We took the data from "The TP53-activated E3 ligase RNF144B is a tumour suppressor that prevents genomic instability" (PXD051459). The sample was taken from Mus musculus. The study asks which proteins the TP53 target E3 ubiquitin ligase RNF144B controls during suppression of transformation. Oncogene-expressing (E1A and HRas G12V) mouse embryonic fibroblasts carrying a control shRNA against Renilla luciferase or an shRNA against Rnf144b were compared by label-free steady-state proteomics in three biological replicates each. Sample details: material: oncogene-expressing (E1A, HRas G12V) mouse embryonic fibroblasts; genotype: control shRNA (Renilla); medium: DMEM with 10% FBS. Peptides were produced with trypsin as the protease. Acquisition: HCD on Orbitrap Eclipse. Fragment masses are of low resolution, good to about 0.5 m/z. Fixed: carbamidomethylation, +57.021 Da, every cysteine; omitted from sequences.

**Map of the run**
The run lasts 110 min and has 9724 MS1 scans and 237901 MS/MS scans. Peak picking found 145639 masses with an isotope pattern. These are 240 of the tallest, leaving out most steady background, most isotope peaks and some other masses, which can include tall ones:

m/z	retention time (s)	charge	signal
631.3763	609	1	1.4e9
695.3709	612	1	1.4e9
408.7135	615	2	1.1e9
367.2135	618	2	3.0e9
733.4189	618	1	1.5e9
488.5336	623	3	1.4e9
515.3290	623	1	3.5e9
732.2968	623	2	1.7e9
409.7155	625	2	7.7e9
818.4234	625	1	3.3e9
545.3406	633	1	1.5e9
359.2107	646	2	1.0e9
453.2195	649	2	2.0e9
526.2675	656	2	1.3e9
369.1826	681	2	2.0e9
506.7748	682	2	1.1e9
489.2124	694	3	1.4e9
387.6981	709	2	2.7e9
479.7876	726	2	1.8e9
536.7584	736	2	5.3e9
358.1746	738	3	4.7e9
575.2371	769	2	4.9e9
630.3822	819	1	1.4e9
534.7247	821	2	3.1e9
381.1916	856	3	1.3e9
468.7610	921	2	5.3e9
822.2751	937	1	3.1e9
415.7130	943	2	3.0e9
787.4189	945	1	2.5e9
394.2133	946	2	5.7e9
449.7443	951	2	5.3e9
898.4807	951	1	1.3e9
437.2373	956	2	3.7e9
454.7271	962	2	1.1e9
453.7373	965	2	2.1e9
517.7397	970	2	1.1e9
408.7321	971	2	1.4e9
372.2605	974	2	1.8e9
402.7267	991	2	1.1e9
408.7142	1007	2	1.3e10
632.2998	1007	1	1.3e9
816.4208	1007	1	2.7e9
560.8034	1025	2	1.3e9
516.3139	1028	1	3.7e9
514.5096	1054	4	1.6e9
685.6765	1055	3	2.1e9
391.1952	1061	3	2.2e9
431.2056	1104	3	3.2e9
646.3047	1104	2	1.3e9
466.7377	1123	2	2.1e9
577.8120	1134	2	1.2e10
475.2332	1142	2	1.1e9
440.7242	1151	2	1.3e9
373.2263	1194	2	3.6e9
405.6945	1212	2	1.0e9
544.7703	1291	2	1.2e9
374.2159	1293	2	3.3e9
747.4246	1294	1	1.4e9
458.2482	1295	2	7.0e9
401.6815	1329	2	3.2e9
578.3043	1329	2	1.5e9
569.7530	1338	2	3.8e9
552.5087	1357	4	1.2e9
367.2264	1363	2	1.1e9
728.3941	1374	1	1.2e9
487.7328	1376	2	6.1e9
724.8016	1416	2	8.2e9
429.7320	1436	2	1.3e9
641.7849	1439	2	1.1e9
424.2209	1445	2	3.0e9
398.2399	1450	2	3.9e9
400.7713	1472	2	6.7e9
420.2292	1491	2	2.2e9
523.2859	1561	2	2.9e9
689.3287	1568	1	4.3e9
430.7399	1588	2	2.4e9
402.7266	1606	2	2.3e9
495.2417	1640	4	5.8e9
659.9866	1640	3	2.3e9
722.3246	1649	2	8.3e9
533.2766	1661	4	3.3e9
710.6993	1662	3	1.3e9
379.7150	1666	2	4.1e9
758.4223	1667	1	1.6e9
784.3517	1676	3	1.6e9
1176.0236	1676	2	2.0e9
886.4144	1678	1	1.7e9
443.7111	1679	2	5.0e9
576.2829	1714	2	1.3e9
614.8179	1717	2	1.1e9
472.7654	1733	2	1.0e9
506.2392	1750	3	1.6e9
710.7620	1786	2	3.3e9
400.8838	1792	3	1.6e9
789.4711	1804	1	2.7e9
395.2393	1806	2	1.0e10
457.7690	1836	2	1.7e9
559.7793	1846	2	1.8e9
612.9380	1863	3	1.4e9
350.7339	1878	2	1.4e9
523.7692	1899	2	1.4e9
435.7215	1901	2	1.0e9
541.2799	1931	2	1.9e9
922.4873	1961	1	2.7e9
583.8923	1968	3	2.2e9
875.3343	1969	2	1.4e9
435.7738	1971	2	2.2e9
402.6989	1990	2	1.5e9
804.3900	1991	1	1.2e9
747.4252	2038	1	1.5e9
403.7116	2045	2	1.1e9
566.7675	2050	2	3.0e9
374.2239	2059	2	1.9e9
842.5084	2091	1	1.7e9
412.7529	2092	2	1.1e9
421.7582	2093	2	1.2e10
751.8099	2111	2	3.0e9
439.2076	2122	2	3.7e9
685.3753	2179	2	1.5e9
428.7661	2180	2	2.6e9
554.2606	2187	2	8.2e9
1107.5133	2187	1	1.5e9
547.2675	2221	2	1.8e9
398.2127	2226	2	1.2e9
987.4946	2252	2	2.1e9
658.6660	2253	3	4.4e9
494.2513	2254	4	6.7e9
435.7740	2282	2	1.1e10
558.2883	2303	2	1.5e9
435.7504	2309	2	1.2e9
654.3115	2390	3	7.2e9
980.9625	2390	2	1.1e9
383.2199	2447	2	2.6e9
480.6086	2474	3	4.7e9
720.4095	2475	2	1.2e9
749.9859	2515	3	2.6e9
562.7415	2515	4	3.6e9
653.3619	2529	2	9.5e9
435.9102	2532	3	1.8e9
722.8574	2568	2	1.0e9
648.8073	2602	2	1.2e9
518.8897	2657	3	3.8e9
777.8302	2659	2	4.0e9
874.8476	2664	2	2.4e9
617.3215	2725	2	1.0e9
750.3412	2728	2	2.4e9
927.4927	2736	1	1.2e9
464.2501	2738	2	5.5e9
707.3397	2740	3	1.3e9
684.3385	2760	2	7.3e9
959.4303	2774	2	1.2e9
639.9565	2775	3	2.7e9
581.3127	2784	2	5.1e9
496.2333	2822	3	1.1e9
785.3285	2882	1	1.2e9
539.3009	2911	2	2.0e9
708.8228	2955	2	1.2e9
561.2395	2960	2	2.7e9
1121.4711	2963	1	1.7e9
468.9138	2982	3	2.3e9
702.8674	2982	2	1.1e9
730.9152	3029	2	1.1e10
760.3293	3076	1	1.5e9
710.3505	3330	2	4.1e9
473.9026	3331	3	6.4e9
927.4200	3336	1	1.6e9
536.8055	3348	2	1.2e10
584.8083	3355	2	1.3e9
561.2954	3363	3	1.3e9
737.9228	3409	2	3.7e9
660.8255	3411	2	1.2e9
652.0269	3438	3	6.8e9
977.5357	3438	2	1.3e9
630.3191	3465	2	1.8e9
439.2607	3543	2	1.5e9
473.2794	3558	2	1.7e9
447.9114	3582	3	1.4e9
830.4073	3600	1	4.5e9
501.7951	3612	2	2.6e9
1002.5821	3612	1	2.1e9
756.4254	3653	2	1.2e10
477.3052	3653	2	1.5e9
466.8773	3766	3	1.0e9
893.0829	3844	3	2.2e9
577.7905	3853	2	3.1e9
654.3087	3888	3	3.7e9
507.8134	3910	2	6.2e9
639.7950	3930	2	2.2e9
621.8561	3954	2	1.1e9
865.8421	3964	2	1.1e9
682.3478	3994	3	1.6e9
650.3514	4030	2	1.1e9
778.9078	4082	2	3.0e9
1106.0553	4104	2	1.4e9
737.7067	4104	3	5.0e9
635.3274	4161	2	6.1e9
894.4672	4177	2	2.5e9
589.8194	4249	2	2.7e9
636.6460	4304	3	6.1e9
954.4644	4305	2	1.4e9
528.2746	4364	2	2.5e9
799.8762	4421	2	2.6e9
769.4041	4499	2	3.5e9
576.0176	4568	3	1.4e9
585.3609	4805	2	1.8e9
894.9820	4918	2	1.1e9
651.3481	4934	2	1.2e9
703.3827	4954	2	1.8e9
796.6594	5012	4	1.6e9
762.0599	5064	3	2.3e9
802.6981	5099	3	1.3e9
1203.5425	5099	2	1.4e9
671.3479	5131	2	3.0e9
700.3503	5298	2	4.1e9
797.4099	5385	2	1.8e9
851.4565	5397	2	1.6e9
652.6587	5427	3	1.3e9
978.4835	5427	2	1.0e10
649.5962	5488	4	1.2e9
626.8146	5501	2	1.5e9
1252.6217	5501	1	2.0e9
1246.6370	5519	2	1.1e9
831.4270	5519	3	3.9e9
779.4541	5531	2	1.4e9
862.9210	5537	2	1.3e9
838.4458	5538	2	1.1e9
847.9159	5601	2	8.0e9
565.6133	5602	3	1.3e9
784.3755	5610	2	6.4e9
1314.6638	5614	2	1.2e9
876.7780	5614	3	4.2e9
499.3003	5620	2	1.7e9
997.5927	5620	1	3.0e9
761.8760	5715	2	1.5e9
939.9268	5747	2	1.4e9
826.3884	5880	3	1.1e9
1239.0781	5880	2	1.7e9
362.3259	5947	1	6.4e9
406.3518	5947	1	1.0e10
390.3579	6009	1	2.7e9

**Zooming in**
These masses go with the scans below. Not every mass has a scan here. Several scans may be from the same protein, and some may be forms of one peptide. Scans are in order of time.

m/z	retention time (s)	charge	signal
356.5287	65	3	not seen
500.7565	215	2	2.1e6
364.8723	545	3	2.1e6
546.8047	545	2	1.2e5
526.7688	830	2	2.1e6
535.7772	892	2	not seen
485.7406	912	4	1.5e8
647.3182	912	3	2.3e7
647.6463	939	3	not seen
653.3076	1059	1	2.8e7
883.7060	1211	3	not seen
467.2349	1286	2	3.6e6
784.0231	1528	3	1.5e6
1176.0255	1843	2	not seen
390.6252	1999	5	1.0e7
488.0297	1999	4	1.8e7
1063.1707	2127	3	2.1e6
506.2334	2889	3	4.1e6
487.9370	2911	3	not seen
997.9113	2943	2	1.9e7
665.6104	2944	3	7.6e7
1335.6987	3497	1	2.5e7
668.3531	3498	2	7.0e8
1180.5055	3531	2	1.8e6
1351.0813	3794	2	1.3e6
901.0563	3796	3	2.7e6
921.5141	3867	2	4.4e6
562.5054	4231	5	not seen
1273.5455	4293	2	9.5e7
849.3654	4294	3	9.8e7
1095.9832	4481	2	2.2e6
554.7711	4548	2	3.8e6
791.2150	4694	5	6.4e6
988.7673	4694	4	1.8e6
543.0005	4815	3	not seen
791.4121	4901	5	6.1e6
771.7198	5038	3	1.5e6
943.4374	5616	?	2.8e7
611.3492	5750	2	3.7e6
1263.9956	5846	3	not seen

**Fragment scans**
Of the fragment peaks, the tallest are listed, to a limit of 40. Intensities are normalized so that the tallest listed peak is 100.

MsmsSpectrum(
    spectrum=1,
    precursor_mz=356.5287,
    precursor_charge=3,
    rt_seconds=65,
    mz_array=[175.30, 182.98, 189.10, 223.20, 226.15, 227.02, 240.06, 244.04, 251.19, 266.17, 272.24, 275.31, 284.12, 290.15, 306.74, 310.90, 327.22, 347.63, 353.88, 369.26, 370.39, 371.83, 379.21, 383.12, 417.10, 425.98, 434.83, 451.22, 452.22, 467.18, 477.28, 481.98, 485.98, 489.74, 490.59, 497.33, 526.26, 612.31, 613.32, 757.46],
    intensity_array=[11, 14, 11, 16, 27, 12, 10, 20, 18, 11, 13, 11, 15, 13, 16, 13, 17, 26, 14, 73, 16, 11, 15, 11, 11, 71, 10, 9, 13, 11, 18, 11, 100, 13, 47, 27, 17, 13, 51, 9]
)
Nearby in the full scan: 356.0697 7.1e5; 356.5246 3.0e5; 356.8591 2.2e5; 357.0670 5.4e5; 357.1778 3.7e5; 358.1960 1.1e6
Identified fragments: nothing assigned
Plausible peptides: no peptide assigned

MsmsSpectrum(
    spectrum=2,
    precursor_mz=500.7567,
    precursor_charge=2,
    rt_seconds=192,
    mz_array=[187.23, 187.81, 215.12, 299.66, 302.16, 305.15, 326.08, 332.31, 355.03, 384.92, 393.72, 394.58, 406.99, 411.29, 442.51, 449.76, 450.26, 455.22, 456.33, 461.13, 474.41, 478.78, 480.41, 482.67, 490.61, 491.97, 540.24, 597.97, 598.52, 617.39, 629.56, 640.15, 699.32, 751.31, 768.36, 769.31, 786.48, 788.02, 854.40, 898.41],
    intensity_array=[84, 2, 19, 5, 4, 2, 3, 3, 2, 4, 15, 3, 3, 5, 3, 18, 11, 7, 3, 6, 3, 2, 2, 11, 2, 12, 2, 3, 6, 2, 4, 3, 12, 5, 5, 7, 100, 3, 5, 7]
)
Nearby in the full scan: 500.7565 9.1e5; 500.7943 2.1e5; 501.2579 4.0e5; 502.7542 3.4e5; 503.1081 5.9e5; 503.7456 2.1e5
Identified fragments: 332.31 y3, 461.13 y4, 299.66 y5^2, 699.32 y6, 786.48 y7, 393.72 y7^2, 450.26 y8^2, 215.12 b2, 302.16 b3, 540.24 b5, 854.40 b8, 768.36 y7-18, 769.31 y7-17, 187.23 a2, 491.97 precursor-18^2
Plausible peptides: {"TISTHEANK": "99%"}
From: Serotransferrin (TF, Q29443, Bos taurus), a common contaminant

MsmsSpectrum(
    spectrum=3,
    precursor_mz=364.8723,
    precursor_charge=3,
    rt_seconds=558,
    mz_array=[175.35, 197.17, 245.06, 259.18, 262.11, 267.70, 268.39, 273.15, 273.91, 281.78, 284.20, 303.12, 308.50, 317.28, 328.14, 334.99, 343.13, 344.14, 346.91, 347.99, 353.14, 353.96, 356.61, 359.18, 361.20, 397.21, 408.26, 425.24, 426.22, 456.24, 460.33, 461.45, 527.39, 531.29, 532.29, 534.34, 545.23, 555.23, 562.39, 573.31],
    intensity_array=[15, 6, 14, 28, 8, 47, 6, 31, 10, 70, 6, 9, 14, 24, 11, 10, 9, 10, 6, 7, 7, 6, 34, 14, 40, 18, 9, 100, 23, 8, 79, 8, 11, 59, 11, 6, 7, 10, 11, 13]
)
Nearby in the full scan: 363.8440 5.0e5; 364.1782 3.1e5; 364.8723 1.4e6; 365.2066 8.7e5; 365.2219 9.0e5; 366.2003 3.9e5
Identified fragments: 262.11 y2, 361.20 y3, 460.33 y4, 531.29 y5, 334.99 y6^2, 425.24 b4, 562.39 b5, 281.78 b5^2, 317.28 b6^2, 197.17 b2-17, 408.26 b4-17, 545.23 b5-17, 245.06 b7^3 or y2-17, 359.18 precursor-18^3, 426.22 b4+i, 461.45 y4+i, 532.29 y5+i
Plausible peptides: {"RGPNHAVVSR": "99%"}
From: Serotransferrin (TF, Q29443, Bos taurus), a common contaminant

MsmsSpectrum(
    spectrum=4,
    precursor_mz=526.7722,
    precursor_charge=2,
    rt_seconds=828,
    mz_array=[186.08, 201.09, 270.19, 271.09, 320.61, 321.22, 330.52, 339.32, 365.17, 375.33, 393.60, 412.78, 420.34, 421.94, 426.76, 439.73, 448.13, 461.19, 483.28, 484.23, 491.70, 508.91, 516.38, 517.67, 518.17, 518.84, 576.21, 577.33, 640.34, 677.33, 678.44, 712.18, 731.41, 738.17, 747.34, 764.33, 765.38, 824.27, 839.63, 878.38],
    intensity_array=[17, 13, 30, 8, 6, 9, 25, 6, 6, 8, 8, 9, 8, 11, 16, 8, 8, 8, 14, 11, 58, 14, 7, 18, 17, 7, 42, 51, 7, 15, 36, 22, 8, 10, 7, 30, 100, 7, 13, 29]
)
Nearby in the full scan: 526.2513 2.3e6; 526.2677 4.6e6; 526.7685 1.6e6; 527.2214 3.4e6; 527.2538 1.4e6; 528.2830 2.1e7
Identified fragments: 375.33 y3, 765.38 y6, 439.73 y7^2, 483.28 y8^2, 678.44 b6, 270.19 b3-18 or y2-18, 878.38 b8 or y7, 517.67 precursor-18^2
Plausible peptides: {"SSIDQFSIR": "98%"}
From: Golgin subfamily A member 5 (Golga5, Q9QYE6)

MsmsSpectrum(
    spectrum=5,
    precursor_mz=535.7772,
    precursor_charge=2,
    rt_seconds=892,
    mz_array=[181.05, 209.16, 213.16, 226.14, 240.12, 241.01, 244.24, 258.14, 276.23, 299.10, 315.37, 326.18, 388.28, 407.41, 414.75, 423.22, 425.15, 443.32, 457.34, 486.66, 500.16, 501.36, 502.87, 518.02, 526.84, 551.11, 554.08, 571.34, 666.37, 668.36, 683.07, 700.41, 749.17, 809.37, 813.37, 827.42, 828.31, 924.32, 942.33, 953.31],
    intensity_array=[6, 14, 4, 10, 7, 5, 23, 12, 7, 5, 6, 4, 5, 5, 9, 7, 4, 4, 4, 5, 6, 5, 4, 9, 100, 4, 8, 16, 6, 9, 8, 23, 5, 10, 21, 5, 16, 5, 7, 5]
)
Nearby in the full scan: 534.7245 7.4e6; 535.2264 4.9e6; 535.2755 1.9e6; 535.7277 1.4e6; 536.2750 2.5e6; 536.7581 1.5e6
Identified fragments: 244.24 y2, 315.37 y3, 443.32 y4, 571.34 y5, 700.41 y6, 813.37 y7, 407.41 y7^2, 258.14 b2, 500.16 b4, 827.42 b7, 226.14 y2-18, 240.12 b2-18, 809.37 b7-18, 526.84 precursor-18^2
Plausible peptides: {"QEIEQQAPK": "99%"}
From: Dystonin (Dst, Q91ZU6)

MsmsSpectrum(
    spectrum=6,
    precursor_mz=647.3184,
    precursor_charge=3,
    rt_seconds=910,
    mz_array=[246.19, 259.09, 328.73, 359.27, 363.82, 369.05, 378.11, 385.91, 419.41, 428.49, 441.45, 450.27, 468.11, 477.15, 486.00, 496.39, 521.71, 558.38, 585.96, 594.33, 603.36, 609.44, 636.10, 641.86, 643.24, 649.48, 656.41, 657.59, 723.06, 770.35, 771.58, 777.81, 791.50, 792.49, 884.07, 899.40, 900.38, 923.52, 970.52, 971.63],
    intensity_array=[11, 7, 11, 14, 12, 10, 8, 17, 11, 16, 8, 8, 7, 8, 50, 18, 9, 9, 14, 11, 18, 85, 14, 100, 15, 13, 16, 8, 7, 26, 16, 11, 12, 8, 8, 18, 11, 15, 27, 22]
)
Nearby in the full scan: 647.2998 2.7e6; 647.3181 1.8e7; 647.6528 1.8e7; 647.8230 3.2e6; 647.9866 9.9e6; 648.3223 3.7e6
Identified fragments: 246.19 y2, 359.27 y3, 496.39 y4, 656.41 y5, 770.35 y6, 385.91 y6^2, 899.40 y7, 450.27 y7^2, 609.44 y16^3, 558.38 b5, 428.49 b8^2, 585.96 b11^2, 723.06 b13^2, 791.50 b14^2, 419.41 b8-18^2, 486.00 y8^2 or b9^2, 643.24 y11^2 or b12^2, 970.52 y8 or b9, 657.59 y5+i, 900.38 y7+i
Plausible peptides: {"DGTRKPVTDAENCHLAR": "99%"}
From: Serotransferrin (TF, Q29443, Bos taurus), a common contaminant

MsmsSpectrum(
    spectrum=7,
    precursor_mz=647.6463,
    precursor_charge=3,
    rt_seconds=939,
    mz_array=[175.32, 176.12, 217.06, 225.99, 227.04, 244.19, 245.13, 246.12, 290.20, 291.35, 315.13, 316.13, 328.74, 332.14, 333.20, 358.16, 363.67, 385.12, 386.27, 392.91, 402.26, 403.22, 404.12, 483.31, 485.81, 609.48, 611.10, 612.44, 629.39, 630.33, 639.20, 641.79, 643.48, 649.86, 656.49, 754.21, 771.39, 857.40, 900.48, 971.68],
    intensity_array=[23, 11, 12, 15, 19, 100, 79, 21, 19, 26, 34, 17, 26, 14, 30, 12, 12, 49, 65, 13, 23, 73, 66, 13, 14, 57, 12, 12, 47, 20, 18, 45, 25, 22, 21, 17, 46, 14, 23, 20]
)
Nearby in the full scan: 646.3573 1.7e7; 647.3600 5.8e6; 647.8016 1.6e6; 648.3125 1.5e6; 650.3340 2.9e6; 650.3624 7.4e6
Against scan 6, the neutral mass is about 0.98 Da heavier. Shared peaks include that scan's y5, y6^2 and y16^3.
Identified fragments: 175.32 y1, 656.49 y5, 771.39 y6, 386.27 y6^2, 900.48 y7, 971.68 y8, 609.48 y16^3, 485.81 b9^2, 643.48 b12^2, 402.26 a4, 641.79 precursor-18^3
Plausible peptides: {"DGTRKPVTDAEN(deam)CHLAR": "85%"}
From: Serotransferrin (TF, Q29443, Bos taurus), a common contaminant

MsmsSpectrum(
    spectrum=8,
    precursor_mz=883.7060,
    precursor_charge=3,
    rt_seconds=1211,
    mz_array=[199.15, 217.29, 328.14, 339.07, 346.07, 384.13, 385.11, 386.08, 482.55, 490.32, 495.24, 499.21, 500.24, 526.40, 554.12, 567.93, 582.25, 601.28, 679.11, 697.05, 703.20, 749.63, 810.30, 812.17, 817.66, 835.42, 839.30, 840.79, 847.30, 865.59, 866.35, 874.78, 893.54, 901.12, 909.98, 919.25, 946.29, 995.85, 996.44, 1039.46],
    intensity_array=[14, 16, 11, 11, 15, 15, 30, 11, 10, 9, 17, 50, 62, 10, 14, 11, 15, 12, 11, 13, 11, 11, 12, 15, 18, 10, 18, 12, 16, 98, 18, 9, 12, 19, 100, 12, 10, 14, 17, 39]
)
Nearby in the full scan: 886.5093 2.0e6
Identified fragments: 893.54 y9, 817.66 y16^2, 909.98 y18^2, 995.85 y20^2, 1039.46 y21^2, 835.42 b16^2, 901.12 y18-18^2, 554.12 b5-18, 199.15 a2
Plausible peptides: {"EPSEESTAPSATSEEHSSTPSDGSSR": "60%"}
From: Golgin subfamily A member 5 (Golga5, Q9QYE6), if the peptide is right

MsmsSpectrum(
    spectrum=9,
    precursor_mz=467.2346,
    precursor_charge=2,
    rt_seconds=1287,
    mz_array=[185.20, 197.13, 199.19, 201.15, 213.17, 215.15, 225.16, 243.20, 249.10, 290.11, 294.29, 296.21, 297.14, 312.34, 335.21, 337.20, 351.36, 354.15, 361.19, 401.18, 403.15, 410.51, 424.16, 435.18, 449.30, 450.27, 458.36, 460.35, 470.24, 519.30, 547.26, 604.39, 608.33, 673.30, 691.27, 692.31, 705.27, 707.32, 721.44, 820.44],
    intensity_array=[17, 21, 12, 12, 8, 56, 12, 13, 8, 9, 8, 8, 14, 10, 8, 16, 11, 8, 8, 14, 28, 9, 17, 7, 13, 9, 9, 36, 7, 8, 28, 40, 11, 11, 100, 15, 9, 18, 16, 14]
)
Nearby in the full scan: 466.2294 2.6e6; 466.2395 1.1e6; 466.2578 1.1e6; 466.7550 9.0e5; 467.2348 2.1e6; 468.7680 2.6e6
Identified fragments: 290.11 y2, 403.15 y3, 460.35 y4, 547.26 y5, 604.39 y6, 691.27 y7, 243.20 b2, 673.30 y7-18, 225.16 b2-18, 215.15 a2, 458.36 precursor-18^2, 692.31 y7+i
Plausible peptides: {"ELSGSGLDR": "99%"}
From: Conserved oligomeric Golgi complex subunit 8 (Cog8, Q9JJA2)

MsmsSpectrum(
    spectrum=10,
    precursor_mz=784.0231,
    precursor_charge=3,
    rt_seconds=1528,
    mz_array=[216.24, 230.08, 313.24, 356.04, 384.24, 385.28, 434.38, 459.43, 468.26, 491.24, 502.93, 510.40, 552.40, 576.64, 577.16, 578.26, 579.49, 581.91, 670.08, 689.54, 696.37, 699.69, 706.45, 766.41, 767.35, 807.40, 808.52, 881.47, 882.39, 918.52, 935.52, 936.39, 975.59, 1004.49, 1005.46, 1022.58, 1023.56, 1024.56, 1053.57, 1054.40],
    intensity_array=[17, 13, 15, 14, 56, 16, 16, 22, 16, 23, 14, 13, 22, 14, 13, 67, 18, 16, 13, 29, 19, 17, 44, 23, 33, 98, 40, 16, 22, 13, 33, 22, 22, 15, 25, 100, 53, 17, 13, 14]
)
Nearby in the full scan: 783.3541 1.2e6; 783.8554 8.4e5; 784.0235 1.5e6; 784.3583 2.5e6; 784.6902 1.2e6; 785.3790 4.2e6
Identified fragments: 434.38 y4, 491.24 y5, 578.26 y6, 706.45 y7, 807.40 y8, 935.52 y9, 468.26 y9^2, 1022.58 y10, 384.24 b4, 552.40 b6, 696.37 b8, 767.35 b9, 881.47 b10, 1053.57 b12, 918.52 y9-17, 1004.49 y10-18, 1005.46 y10-17, 385.28 b4+i, 808.52 y8+i, 936.39 y9+i, 1023.56 y10+i
Plausible peptides: {"APNTPASGANGDGSMSQTQSGSTVK": "99%"}
From: Protease 1 (P15636, Achromobacter lyticus), a common contaminant

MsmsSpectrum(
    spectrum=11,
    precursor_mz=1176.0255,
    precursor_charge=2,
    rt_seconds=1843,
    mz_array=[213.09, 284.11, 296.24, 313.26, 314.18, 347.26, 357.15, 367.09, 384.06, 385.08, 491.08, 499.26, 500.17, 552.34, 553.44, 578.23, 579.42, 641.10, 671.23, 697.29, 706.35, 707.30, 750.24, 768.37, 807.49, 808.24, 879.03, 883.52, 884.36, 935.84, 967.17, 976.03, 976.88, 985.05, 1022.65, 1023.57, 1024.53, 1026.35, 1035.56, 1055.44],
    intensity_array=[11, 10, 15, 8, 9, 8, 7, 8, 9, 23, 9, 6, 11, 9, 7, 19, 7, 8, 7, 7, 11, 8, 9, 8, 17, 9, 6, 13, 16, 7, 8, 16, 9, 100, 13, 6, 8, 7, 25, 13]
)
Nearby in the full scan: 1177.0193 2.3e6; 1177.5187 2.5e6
Relative to scan 10, this peptide measures about 0.99 Da heavier. Shared peaks include that scan's y5, y6, y7, y8 and y10.
Identified fragments: 347.26 y3, 491.08 y5, 578.23 y6, 706.35 y7, 807.49 y8, 1022.65 y10, 284.11 b3, 385.08 b4, 697.29 b8, 768.37 b9, 367.09 b4-18, 750.24 b9-18, 357.15 a4, 1026.35 a12, 579.42 y6+i, 1023.57 y10+i
Plausible peptides: {"APN(deam)TPASGANGDGSMSQTQSGSTVK": "90%"}
From: Protease 1 (P15636, Achromobacter lyticus), a common contaminant

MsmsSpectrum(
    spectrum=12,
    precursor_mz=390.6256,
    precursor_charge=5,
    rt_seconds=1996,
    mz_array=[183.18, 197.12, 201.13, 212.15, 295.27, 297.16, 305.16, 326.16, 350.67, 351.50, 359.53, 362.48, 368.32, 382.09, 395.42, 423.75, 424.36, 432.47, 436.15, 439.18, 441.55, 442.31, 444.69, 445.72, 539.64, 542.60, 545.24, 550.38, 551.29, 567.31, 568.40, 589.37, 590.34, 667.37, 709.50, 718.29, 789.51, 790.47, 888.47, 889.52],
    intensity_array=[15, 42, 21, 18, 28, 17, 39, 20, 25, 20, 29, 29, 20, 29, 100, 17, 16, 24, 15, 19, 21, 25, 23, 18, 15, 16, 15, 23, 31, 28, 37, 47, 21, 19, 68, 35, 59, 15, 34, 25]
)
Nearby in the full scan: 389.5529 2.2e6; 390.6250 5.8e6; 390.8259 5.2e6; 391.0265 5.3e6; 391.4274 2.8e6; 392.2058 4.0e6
Identified fragments: 305.16 y3, 442.31 y4, 589.37 y5, 295.27 y5^2, 718.29 y6, 789.51 y7, 395.42 y7^2, 888.47 y8, 362.48 y10^3, 551.29 y15^3, 568.40 b16^3, 368.32 a4, 709.50 a7, 590.34 y5+i, 790.47 y7+i, 889.52 y8+i
Plausible peptides: {"GLKPNNLKPVVAEFHGTK": "99%"}
From: Serotransferrin (TF, Q29443, Bos taurus), a common contaminant

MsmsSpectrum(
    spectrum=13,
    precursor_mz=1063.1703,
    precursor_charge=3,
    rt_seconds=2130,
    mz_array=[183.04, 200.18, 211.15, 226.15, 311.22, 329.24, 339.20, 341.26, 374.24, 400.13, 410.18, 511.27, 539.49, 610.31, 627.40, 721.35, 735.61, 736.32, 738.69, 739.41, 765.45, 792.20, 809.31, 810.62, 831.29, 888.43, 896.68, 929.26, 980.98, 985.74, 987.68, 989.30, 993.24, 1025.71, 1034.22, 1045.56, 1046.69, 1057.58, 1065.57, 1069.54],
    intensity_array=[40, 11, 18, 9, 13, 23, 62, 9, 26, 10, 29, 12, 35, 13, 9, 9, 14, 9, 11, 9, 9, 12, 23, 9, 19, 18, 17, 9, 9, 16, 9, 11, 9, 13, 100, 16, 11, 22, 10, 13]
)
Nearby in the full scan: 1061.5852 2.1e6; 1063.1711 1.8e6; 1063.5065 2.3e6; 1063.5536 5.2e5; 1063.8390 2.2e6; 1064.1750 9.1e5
Identified fragments: 374.24 y3, 888.43 y9, 989.30 y10, 929.26 y18^2, 985.74 y19^2, 1034.22 y20^2, 1069.54 y21^2, 211.15 b2, 339.20 b3, 410.18 b4, 610.31 b6, 809.31 b8, 721.35 b7-17, 183.04 a2, 311.22 a3, 511.27 a5, 831.29 y8 or b17^2, 993.24 y30^3 or b10
Plausible peptides: {"PIQAEAQASPGAPINQSGHQDTTGPGSTDAQR": "99%"}
From: Leucine-rich repeat flightless-interacting protein 1 (Lrrfip1, Q3UZ39)

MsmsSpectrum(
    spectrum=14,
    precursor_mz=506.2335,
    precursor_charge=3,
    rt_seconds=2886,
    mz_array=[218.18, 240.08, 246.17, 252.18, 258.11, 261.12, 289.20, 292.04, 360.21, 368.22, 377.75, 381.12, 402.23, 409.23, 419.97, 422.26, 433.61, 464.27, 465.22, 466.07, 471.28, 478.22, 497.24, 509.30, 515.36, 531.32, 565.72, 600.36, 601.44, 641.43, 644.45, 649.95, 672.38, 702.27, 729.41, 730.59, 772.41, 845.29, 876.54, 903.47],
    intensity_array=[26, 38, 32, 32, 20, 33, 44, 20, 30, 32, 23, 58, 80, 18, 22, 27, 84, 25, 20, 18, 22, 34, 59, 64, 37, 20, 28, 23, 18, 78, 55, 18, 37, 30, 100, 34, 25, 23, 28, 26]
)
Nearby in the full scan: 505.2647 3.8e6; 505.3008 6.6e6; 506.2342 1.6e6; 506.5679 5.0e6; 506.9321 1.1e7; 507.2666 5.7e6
Identified fragments: 422.26 y4, 509.30 y5, 672.38 y6, 729.41 y7, 876.54 y8, 702.27 y12^2, 252.18 b2, 381.12 b3, 478.22 b4, 641.43 b5, 845.29 b7, 730.59 y7+i
Plausible peptides: {"NHEPYFGYSGAFK": "99%"}
From: Serotransferrin (TF, Q29443, Bos taurus), a common contaminant

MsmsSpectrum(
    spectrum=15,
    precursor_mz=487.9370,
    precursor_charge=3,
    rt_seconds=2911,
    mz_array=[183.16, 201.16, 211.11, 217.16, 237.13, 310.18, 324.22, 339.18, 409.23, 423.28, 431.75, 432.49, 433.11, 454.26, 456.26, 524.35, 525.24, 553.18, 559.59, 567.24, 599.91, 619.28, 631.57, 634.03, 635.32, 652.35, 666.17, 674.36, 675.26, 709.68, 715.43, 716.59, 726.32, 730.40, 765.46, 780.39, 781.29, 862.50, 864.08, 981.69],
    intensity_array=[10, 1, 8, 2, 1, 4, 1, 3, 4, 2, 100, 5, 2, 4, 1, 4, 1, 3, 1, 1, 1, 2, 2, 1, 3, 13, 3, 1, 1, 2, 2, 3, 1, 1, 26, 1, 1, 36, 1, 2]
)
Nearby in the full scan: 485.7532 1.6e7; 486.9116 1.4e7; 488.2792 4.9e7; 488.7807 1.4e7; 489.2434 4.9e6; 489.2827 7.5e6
Identified fragments: 631.57 y10^2, 715.43 b7, 183.16 b2-18, 635.32 b11-18^2, 431.75 b8^2 or y6^2, 862.50 y6 or b8
Plausible peptides: {"AELAQSDFLRRR": "50%"}
From: Uncharacterized protein C8orf48 homolog (Q3TTJ4), if the peptide is right

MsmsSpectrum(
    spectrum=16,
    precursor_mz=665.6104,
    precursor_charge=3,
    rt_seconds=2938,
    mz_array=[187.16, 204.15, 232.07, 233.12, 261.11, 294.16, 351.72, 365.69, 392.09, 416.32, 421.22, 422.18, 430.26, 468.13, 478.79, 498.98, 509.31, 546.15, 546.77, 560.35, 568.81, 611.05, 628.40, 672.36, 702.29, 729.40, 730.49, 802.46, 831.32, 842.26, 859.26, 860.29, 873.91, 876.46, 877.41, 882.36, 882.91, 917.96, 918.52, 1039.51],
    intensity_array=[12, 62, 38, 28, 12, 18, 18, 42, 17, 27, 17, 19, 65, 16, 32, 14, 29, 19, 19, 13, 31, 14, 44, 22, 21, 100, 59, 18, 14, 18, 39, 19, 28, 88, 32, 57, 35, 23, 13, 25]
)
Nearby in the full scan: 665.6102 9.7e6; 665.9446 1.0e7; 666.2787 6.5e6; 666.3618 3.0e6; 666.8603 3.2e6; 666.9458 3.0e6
Relative to scan 14, the neutral mass is about 478.13 Da heavier. The peaks in common include that scan's y4, y5, y6, y7 and y8. Shifted by that mass: that scan's b3 to 859.26 (b7 here).
Identified fragments: 294.16 y2, 422.18 y4, 509.31 y5, 672.36 y6, 729.40 y7, 876.46 y8, 1039.51 y9, 568.81 y10^2, 802.46 y14^2, 882.36 y15^2, 917.96 y16^2, 232.07 b2, 392.09 b3, 859.26 b7, 430.26 b7^2, 478.79 b8^2, 560.35 b9^2, 204.15 a2, 831.32 a7, 702.29 a6 or y12^2, 842.26 b7-17 or b15-18^2, 730.49 y7+i, 860.29 b7+i, 877.41 y8+i
Plausible peptides: {"CACSNHEPYFGYSGAFK": "99%"}
From: Serotransferrin (TF, Q29443, Bos taurus), a common contaminant

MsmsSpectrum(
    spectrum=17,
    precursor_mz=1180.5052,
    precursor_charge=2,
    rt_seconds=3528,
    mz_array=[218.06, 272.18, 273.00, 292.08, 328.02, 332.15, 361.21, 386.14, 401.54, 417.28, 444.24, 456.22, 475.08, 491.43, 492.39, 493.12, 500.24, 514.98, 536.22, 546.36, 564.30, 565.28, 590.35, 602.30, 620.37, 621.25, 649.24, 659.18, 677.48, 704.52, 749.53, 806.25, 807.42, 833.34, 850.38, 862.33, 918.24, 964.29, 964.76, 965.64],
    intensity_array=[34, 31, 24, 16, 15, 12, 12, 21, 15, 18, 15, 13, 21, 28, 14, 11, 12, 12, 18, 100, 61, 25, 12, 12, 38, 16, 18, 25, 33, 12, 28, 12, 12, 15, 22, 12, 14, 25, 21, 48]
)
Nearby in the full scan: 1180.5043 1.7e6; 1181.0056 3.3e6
Identified fragments: 218.06 y2, 491.43 y4, 620.37 y5, 749.53 y6, 850.38 y7, 964.29 y8, 292.08 b3, 493.12 b6, 564.30 b7, 677.48 b8, 806.25 b9, 602.30 y5-18, 361.21 b4-18, 546.36 b7-18, 536.22 a7, 649.24 a8, 833.34 y7-17 or y14-18^2, 565.28 b7+i, 621.25 y5+i
Plausible peptides: {"SGFSGGAIECETAENTEECIAK": "99%"}
From: Serotransferrin (TF, Q29443, Bos taurus), a common contaminant

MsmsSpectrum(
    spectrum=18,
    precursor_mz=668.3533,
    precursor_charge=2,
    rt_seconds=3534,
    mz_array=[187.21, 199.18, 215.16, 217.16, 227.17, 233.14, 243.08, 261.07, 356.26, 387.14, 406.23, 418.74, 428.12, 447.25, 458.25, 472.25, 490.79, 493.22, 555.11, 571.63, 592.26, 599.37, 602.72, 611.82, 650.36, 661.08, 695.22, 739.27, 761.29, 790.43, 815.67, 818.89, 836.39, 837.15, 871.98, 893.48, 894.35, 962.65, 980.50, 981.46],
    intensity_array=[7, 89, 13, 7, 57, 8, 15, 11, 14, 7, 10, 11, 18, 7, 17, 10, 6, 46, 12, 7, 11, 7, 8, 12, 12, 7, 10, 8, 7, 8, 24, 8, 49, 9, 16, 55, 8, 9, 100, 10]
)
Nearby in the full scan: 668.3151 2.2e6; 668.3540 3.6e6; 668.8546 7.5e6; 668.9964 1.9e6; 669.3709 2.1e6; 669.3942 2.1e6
Identified fragments: 406.23 y3, 493.22 y4, 592.26 y5, 739.27 y6, 836.39 y7, 418.74 y7^2, 893.48 y8, 447.25 y8^2, 980.50 y9, 490.79 y9^2, 611.82 y11^2, 227.17 b2, 356.26 b3, 199.18 a2, 472.25 a5, 894.35 y8+i, 981.46 y9+i
Plausible peptides: {"ILESGPFVSCVK": "99%"}
From: Serotransferrin (TF, Q29443, Bos taurus), a common contaminant

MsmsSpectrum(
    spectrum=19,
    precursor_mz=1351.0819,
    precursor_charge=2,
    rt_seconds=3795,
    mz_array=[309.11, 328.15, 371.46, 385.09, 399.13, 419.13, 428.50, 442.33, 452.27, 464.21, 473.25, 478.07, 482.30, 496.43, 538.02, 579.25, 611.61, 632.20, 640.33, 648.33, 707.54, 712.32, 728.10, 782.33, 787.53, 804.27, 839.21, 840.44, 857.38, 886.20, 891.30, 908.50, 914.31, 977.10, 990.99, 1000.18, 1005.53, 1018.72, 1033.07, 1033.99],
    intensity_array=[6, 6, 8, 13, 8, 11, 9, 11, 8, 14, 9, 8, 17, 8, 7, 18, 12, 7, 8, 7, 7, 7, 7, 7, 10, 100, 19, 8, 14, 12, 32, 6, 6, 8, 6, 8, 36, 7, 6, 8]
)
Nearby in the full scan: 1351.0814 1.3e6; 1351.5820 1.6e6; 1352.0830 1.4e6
Identified fragments: 419.13 y3, 579.25 y4, 707.54 y5, 804.27 y6, 891.30 y7, 1005.53 y8, 473.25 b4, 857.38 b8, 914.31 b9, 839.21 b8-18
Plausible peptides: {"VEEDGPTEGPTDILDQNSPQCEDR": "90%"}
From: Leucine-rich repeat flightless-interacting protein 1 (Lrrfip1, Q3UZ39)

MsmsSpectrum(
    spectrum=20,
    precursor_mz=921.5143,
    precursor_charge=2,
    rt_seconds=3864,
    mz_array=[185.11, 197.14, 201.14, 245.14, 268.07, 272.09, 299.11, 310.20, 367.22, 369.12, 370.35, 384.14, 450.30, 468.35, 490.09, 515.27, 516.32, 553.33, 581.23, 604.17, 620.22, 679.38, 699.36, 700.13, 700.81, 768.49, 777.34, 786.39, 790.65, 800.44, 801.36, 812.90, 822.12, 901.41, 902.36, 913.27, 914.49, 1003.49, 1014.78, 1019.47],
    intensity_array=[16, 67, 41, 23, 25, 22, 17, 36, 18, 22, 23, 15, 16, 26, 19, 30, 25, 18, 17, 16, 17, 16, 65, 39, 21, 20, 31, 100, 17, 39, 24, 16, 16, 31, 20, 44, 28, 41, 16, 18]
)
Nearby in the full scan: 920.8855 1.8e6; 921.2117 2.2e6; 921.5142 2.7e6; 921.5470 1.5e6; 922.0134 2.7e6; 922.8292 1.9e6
Identified fragments: 515.27 y5, 699.36 y7, 800.44 y8, 901.41 y9, 786.39 y16^2, 201.14 b2, 272.09 b3, 369.12 b4, 468.35 b5, 581.23 b6, 450.30 b5-18, 553.33 a6, 913.27 precursor-17^2, 801.36 y8+i, 902.36 y9+i
Plausible peptides: {"SLAPVLGTTTTTPSPSAIK": "99%"}
From: Papillary Renal Cell carcinoma (Translocation-associated) (Prcc, Q9EQC8)

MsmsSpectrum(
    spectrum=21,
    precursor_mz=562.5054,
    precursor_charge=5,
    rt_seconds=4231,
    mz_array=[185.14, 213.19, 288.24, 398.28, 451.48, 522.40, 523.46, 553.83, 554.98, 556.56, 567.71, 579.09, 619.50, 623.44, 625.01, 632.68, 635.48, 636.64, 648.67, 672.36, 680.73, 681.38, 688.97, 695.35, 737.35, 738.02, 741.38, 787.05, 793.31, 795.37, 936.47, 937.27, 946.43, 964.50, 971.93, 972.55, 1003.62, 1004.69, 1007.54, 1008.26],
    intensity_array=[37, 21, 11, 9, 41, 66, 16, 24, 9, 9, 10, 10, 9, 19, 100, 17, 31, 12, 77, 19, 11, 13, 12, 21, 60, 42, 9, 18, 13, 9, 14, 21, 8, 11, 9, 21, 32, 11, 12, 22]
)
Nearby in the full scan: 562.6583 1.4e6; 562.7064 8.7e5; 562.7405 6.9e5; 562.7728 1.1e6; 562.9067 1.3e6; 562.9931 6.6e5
Identified fragments: 288.24 y2, 451.48 y3, 522.40 y4, 635.48 y5, 795.37 y6, 398.28 y6^2, 793.31 b14^2, 936.47 b17^2, 625.01 b17^3, 648.67 b18^3, 1007.54 b19^2, 672.36 b19^3, 523.46 y4+i, 636.64 y5+i
Plausible peptides: {"PIHTIILNPHVHLVGDDAACIAYIR": "90%"}
From: Calcium/calmodulin-dependent protein kinase type II subunit delta (Camk2d, Q6PHZ2)

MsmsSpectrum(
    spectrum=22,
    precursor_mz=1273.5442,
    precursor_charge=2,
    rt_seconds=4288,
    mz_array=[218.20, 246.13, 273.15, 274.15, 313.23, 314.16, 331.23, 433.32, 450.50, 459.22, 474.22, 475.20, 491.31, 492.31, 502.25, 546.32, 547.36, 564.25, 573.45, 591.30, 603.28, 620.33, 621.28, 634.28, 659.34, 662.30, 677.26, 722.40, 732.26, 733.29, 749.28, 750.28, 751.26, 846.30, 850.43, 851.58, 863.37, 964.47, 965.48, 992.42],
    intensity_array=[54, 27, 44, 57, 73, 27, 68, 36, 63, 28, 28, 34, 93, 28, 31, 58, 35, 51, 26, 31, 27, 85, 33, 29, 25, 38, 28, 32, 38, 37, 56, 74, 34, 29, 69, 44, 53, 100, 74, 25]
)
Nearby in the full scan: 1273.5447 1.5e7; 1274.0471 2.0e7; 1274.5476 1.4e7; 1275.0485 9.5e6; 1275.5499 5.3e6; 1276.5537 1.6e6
Compared with scan 17, the neutral mass is about 186.08 Da heavier. Recurring here: scan 17's y2, y4, y5, y6, y7 and y8. Shifted by that mass: scan 17's b7 to 750.28 (b8 here), b8 to 863.37 (b9 here), b9 to 992.42 (b10 here).
Identified fragments: 218.20 y2, 331.23 y3, 491.31 y4, 620.33 y5, 749.28 y6, 850.43 y7, 964.47 y8, 274.15 b2, 750.28 b8, 863.37 b9, 992.42 b10, 474.22 y4-17, 603.28 y5-17, 246.13 a2, 722.40 a8, 313.23 y3-18 or b3-18, 492.31 y4+i, 621.28 y5+i, 751.26 b8+i, 851.58 y7+i, 965.48 y8+i
Plausible peptides: {"WSGFSGGAIECETAENTEECIAK": "99%"}
From: Serotransferrin (TF, Q29443, Bos taurus), a common contaminant

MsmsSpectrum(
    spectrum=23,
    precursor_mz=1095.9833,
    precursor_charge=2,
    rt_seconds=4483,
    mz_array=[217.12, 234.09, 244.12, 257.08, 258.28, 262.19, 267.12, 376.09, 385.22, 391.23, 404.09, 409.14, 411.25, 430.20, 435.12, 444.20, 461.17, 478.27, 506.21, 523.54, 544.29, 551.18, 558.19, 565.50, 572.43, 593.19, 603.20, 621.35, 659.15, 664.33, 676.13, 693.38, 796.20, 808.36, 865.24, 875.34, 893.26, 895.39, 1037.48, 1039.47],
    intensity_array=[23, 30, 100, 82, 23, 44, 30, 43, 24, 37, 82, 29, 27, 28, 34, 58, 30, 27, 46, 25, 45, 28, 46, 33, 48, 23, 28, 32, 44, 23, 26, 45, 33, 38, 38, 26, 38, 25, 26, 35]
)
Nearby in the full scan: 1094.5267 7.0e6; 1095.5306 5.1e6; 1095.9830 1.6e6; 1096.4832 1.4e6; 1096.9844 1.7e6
Identified fragments: 244.12 y2, 391.23 y3, 478.27 y4, 693.38 y6, 808.36 y7, 1039.47 y9, 257.08 b3, 404.09 b4, 551.18 b5, 796.20 b8, 621.35 b6-17, 1037.48 b10-18
Plausible peptides: {"AANFFSASCVPCADQSSFPK": "99%"}
From: Serotransferrin (TF, Q29443, Bos taurus), a common contaminant

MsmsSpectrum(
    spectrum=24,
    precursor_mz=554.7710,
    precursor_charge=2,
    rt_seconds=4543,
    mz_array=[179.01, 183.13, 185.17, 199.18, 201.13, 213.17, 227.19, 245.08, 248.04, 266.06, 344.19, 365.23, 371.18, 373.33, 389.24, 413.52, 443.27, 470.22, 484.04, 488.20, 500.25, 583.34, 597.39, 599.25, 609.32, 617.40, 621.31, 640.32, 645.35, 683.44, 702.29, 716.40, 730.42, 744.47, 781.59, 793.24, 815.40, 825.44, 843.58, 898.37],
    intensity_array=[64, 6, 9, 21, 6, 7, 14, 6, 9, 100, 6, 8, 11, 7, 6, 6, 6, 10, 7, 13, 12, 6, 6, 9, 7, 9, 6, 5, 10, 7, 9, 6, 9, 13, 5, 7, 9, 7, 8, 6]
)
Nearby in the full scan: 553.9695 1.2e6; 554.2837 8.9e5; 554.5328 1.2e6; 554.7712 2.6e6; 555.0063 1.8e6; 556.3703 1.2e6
Relative to scan 18, this peptide measures about 227.16 Da lighter. Shared peaks include that scan's b2. Moved by the same mass: scan 18's y3 to 179.01 (y1 here), y4 to 266.06 (y2 here), y5 to 365.23 (y3 here), y7 to 609.32 (y5 here).
Identified fragments: 179.01 y1, 266.06 y2, 365.23 y3, 609.32 y5, 227.19 b2, 443.27 b4, 500.25 b5, 597.39 b6, 744.47 b7, 843.58 b8, 248.04 y2-18, 825.44 b8-18, 199.18 a2, 716.40 a7, 815.40 a8
Plausible peptides: {"ILESGPFVSC": "99%"}
From: Serotransferrin (TF, Q29443, Bos taurus), a common contaminant

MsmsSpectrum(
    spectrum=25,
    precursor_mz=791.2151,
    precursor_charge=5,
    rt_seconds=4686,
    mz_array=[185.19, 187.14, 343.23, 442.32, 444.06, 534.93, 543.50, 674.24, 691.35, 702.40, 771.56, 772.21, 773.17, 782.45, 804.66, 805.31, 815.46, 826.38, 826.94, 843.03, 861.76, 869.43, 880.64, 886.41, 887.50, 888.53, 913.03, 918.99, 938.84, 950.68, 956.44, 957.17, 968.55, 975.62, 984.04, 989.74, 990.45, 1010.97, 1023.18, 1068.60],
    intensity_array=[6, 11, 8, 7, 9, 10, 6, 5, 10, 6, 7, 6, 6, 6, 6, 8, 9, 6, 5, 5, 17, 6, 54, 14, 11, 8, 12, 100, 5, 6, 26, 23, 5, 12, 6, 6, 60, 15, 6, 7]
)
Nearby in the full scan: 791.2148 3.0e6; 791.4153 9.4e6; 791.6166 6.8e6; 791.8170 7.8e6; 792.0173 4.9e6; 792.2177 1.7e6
Identified fragments: 442.32 y4, 1010.97 y19^2, 674.24 y19^3, 804.66 y22^3, 880.64 y25^3, 918.99 y26^3, 956.44 y27^3, 185.19 b2, 815.46 b8, 886.41 b9, 957.17 b28^3, 869.43 b9-17, 968.55 b10-17, 1068.60 b11-18
Plausible peptides: {"AISNNEADAVTLDGGLVYEAGLKPNNLKPVVAEFHGTK": "90%"}
From: Serotransferrin (TF, Q29443, Bos taurus), a common contaminant

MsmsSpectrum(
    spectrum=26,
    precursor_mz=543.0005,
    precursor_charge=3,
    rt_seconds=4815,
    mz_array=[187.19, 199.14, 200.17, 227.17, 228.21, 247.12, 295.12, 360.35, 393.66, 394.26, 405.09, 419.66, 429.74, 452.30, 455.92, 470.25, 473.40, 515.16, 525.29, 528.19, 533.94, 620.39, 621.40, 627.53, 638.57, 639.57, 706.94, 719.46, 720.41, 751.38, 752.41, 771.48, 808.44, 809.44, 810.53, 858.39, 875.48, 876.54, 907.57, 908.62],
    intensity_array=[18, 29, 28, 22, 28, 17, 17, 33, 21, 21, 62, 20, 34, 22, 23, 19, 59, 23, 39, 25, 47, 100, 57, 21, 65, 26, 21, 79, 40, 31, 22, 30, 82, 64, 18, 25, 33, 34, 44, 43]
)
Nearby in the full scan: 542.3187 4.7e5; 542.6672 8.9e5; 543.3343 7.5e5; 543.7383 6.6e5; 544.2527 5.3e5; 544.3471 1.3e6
Identified fragments: 360.35 y3, 473.40 y4, 620.39 y5, 719.46 y6, 875.48 y8, 470.25 b4, 638.57 b6, 751.38 b7, 808.44 b8, 405.09 b8^2, 907.57 b9, 228.21 y2-18, 452.30 b4-18, 639.57 b6+i, 720.41 y6+i
Plausible peptides: {"RLLSPALGVVFLNAR isolated at M+1": "99%"}
From: Microtubule-associated protein 1S (Map1s, Q8C052)

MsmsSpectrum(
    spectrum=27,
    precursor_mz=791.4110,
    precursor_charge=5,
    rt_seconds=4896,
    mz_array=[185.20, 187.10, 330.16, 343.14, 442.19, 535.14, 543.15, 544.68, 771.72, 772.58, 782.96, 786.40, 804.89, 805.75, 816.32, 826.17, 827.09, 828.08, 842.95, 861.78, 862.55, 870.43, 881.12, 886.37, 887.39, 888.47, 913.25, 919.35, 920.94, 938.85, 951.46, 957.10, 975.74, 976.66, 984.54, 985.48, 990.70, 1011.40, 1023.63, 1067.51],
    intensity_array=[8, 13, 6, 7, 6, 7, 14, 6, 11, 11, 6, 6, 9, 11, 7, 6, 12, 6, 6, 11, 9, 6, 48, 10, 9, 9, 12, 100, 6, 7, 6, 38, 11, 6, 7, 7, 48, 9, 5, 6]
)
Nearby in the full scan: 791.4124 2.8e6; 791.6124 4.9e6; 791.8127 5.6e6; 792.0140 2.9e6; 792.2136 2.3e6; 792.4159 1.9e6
Identified fragments: 442.19 y4, 543.15 y10^2, 975.74 y18^2, 1011.40 y19^2, 804.89 y22^3, 861.78 y24^3, 185.20 b2, 886.37 b9, 985.48 b10, 870.43 y8-18, 771.72 y21^3 or b16^2
Plausible peptides: {"AISNNEADAVTLDGGLVYEAGLKPNN(deam)LKPVVAEFHGTK": "25%", "AISNNEADAVTLDGGLVYEAGLKPN(deam)NLKPVVAEFHGTK": "20%", "AISN(deam)NEADAVTLDGGLVYEAGLKPNNLKPVVAEFHGTK": "15%", "AISNN(deam)EADAVTLDGGLVYEAGLKPNNLKPVVAEFHGTK": "15%"}
From: Serotransferrin (TF, Q29443, Bos taurus), a common contaminant, if the peptide is right

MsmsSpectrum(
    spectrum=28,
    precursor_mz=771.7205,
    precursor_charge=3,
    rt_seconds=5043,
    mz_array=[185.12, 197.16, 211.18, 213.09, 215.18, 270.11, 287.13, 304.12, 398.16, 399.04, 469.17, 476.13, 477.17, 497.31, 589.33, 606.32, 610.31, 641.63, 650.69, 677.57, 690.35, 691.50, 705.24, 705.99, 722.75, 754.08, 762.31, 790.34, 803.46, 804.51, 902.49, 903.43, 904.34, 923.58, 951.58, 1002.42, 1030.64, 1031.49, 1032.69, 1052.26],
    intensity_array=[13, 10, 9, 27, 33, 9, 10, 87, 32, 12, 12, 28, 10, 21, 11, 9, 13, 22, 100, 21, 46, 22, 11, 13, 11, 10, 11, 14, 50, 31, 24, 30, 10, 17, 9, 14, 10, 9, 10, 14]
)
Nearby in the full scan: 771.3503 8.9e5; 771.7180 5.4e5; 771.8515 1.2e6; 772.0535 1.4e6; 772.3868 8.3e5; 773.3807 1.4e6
Identified fragments: 606.32 y6, 304.12 y6^2, 790.34 y8, 903.43 y9, 1002.42 y19^2, 211.18 b2, 641.63 b11^2, 705.24 b13^2, 762.31 b14^2
Plausible peptides: {"LPVLCMDISHDGALIATGSADR isolated at M+1": "85%"}
From: WD repeat-containing protein 3 (Wdr3, Q8BHB4)

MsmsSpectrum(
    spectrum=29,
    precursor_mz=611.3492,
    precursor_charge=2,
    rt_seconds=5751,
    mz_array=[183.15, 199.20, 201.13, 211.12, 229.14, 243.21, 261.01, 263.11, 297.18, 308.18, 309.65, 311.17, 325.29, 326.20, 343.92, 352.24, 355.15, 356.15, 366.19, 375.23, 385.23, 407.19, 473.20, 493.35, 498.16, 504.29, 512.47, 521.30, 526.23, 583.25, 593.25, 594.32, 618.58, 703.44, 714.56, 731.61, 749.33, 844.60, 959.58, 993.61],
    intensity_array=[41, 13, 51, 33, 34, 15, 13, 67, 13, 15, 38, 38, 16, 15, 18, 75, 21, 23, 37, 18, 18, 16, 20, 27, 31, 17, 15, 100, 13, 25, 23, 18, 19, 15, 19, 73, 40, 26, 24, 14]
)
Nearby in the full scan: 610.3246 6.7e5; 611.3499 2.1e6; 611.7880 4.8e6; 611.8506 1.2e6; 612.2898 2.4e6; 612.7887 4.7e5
Identified fragments: 263.11 y2, 473.20 y4, 993.61 y9, 229.14 b2, 749.33 b7, 959.58 b9, 211.12 b2-18, 308.18 b3-18, 201.13 a2
Plausible peptides: {"EVPLPVNPILM": "35%"}
From: WD repeat-containing protein 3 (Wdr3, Q8BHB4), if the peptide is right

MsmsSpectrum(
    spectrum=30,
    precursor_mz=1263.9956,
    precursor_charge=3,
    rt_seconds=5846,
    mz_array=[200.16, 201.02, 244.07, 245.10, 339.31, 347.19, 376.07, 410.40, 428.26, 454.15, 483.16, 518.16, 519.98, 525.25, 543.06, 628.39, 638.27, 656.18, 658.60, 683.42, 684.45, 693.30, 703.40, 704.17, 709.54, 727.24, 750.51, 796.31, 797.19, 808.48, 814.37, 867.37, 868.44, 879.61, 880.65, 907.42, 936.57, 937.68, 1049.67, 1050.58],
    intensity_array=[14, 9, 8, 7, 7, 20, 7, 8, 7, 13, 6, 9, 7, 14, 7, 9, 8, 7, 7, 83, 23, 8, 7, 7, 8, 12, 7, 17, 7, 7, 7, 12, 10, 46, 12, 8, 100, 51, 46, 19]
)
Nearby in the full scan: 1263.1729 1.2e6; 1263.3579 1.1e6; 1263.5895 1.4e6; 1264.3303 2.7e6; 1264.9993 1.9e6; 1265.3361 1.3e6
Identified fragments: 683.42 y6, 879.61 y8, 936.57 y9, 1049.67 y10, 727.24 b7, 814.37 b8, 703.40 b15^2, 454.15 b4-18, 525.25 b5-18, 638.27 b6-18, 867.37 b9-18, 628.39 a6, 796.31 b8-18 or y15^2, 684.45 y6+i, 880.65 y8+i, 937.68 y9+i, 1050.58 y10+i
Plausible peptides: {"EVQDALASAPAAPALTVSCPTFGDWALLGPVPGLQLR isolated at M+1": "90%"}
From: Microtubule-associated protein 1S (Map1s, Q8C052)

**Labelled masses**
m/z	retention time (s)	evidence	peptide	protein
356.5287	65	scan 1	no label	-
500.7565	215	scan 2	TISTHEANK	TF of Bos taurus, a contaminant
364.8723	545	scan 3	RGPNHAVVSR	TF of Bos taurus, a contaminant
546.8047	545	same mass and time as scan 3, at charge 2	RGPNHAVVSR	TF of Bos taurus, a contaminant
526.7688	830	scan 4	SSIDQFSIR	Golga5
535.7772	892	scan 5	QEIEQQAPK	Dst
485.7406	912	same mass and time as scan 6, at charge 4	DGTRKPVTDAENCHLAR	TF of Bos taurus, a contaminant
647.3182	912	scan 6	DGTRKPVTDAENCHLAR	TF of Bos taurus, a contaminant
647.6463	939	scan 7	DGTRKPVTDAEN(deam)CHLAR	TF of Bos taurus, a contaminant
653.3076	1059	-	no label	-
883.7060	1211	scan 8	EPSEESTAPSATSEEHSSTPSDGSSR (uncertain)	Golga5, if the peptide is right
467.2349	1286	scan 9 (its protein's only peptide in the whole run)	ELSGSGLDR	Cog8 (rests on one peptide)
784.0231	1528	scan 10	APNTPASGANGDGSMSQTQSGSTVK	Protease 1 (P15636) of Achromobacter lyticus, a contaminant
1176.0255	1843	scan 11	APN(deam)TPASGANGDGSMSQTQSGSTVK	Protease 1 (P15636) of Achromobacter lyticus, a contaminant
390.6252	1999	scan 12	GLKPNNLKPVVAEFHGTK	TF of Bos taurus, a contaminant
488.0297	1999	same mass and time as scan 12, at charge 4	GLKPNNLKPVVAEFHGTK	TF of Bos taurus, a contaminant
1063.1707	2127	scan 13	PIQAEAQASPGAPINQSGHQDTTGPGSTDAQR	Lrrfip1
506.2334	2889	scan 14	NHEPYFGYSGAFK	TF of Bos taurus, a contaminant
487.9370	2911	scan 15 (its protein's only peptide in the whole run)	AELAQSDFLRRR (uncertain)	Uncharacterized protein C8orf48 homolog (Q3TTJ4), if the peptide is right (rests on one peptide)
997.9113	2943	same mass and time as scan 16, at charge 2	CACSNHEPYFGYSGAFK	TF of Bos taurus, a contaminant
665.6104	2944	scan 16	CACSNHEPYFGYSGAFK	TF of Bos taurus, a contaminant
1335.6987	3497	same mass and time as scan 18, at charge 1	ILESGPFVSCVK	TF of Bos taurus, a contaminant
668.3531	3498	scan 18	ILESGPFVSCVK	TF of Bos taurus, a contaminant
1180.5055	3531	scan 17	SGFSGGAIECETAENTEECIAK	TF of Bos taurus, a contaminant
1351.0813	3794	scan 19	VEEDGPTEGPTDILDQNSPQCEDR	Lrrfip1
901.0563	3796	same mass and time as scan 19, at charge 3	VEEDGPTEGPTDILDQNSPQCEDR	Lrrfip1
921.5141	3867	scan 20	SLAPVLGTTTTTPSPSAIK	Prcc
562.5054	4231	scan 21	PIHTIILNPHVHLVGDDAACIAYIR	Camk2d
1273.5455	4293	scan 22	WSGFSGGAIECETAENTEECIAK	TF of Bos taurus, a contaminant
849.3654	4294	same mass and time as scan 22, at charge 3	WSGFSGGAIECETAENTEECIAK	TF of Bos taurus, a contaminant
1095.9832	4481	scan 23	AANFFSASCVPCADQSSFPK	TF of Bos taurus, a contaminant
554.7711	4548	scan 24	ILESGPFVSC	TF of Bos taurus, a contaminant
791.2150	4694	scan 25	AISNNEADAVTLDGGLVYEAGLKPNNLKPVVAEFHGTK	TF of Bos taurus, a contaminant
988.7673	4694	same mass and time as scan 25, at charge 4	AISNNEADAVTLDGGLVYEAGLKPNNLKPVVAEFHGTK	TF of Bos taurus, a contaminant
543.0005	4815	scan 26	RLLSPALGVVFLNAR isolated at M+1	Map1s
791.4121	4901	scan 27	AISNNEADAVTLDGGLVYEAGLKPNN(deam)LKPVVAEFHGTK (only a guess)	TF of Bos taurus, a contaminant, if the peptide is right
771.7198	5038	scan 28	LPVLCMDISHDGALIATGSADR isolated at M+1	Wdr3
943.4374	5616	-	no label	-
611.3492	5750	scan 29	EVPLPVNPILM (only a guess)	Wdr3, if the peptide is right
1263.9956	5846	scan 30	EVQDALASAPAAPALTVSCPTFGDWALLGPVPGLQLR isolated at M+1	Map1s

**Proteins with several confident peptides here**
- Scans 2, 3, 6, 7, 12, 14, 16, 17, 18, 22, 23, 24 and 25: 12 peptides of Serotransferrin (TF, Q29443, Bos taurus), a common contaminant. These scans cover residues 29-37, 48-59, 69-106, 168-187, 200-216, 380-402 and 591-616 of its 704 residues. Scan 27 may belong here too.
- Scans 13 and 19: 2 peptides of Leucine-rich repeat flightless-interacting protein 1 (Lrrfip1, Q3UZ39). These scans cover residues 493-524 and 632-655 of its 729 residues.
- Scans 26 and 30: 2 peptides of Microtubule-associated protein 1S (Map1s, Q8C052). These scans cover residues 151-187 and 321-335 of its 973 residues.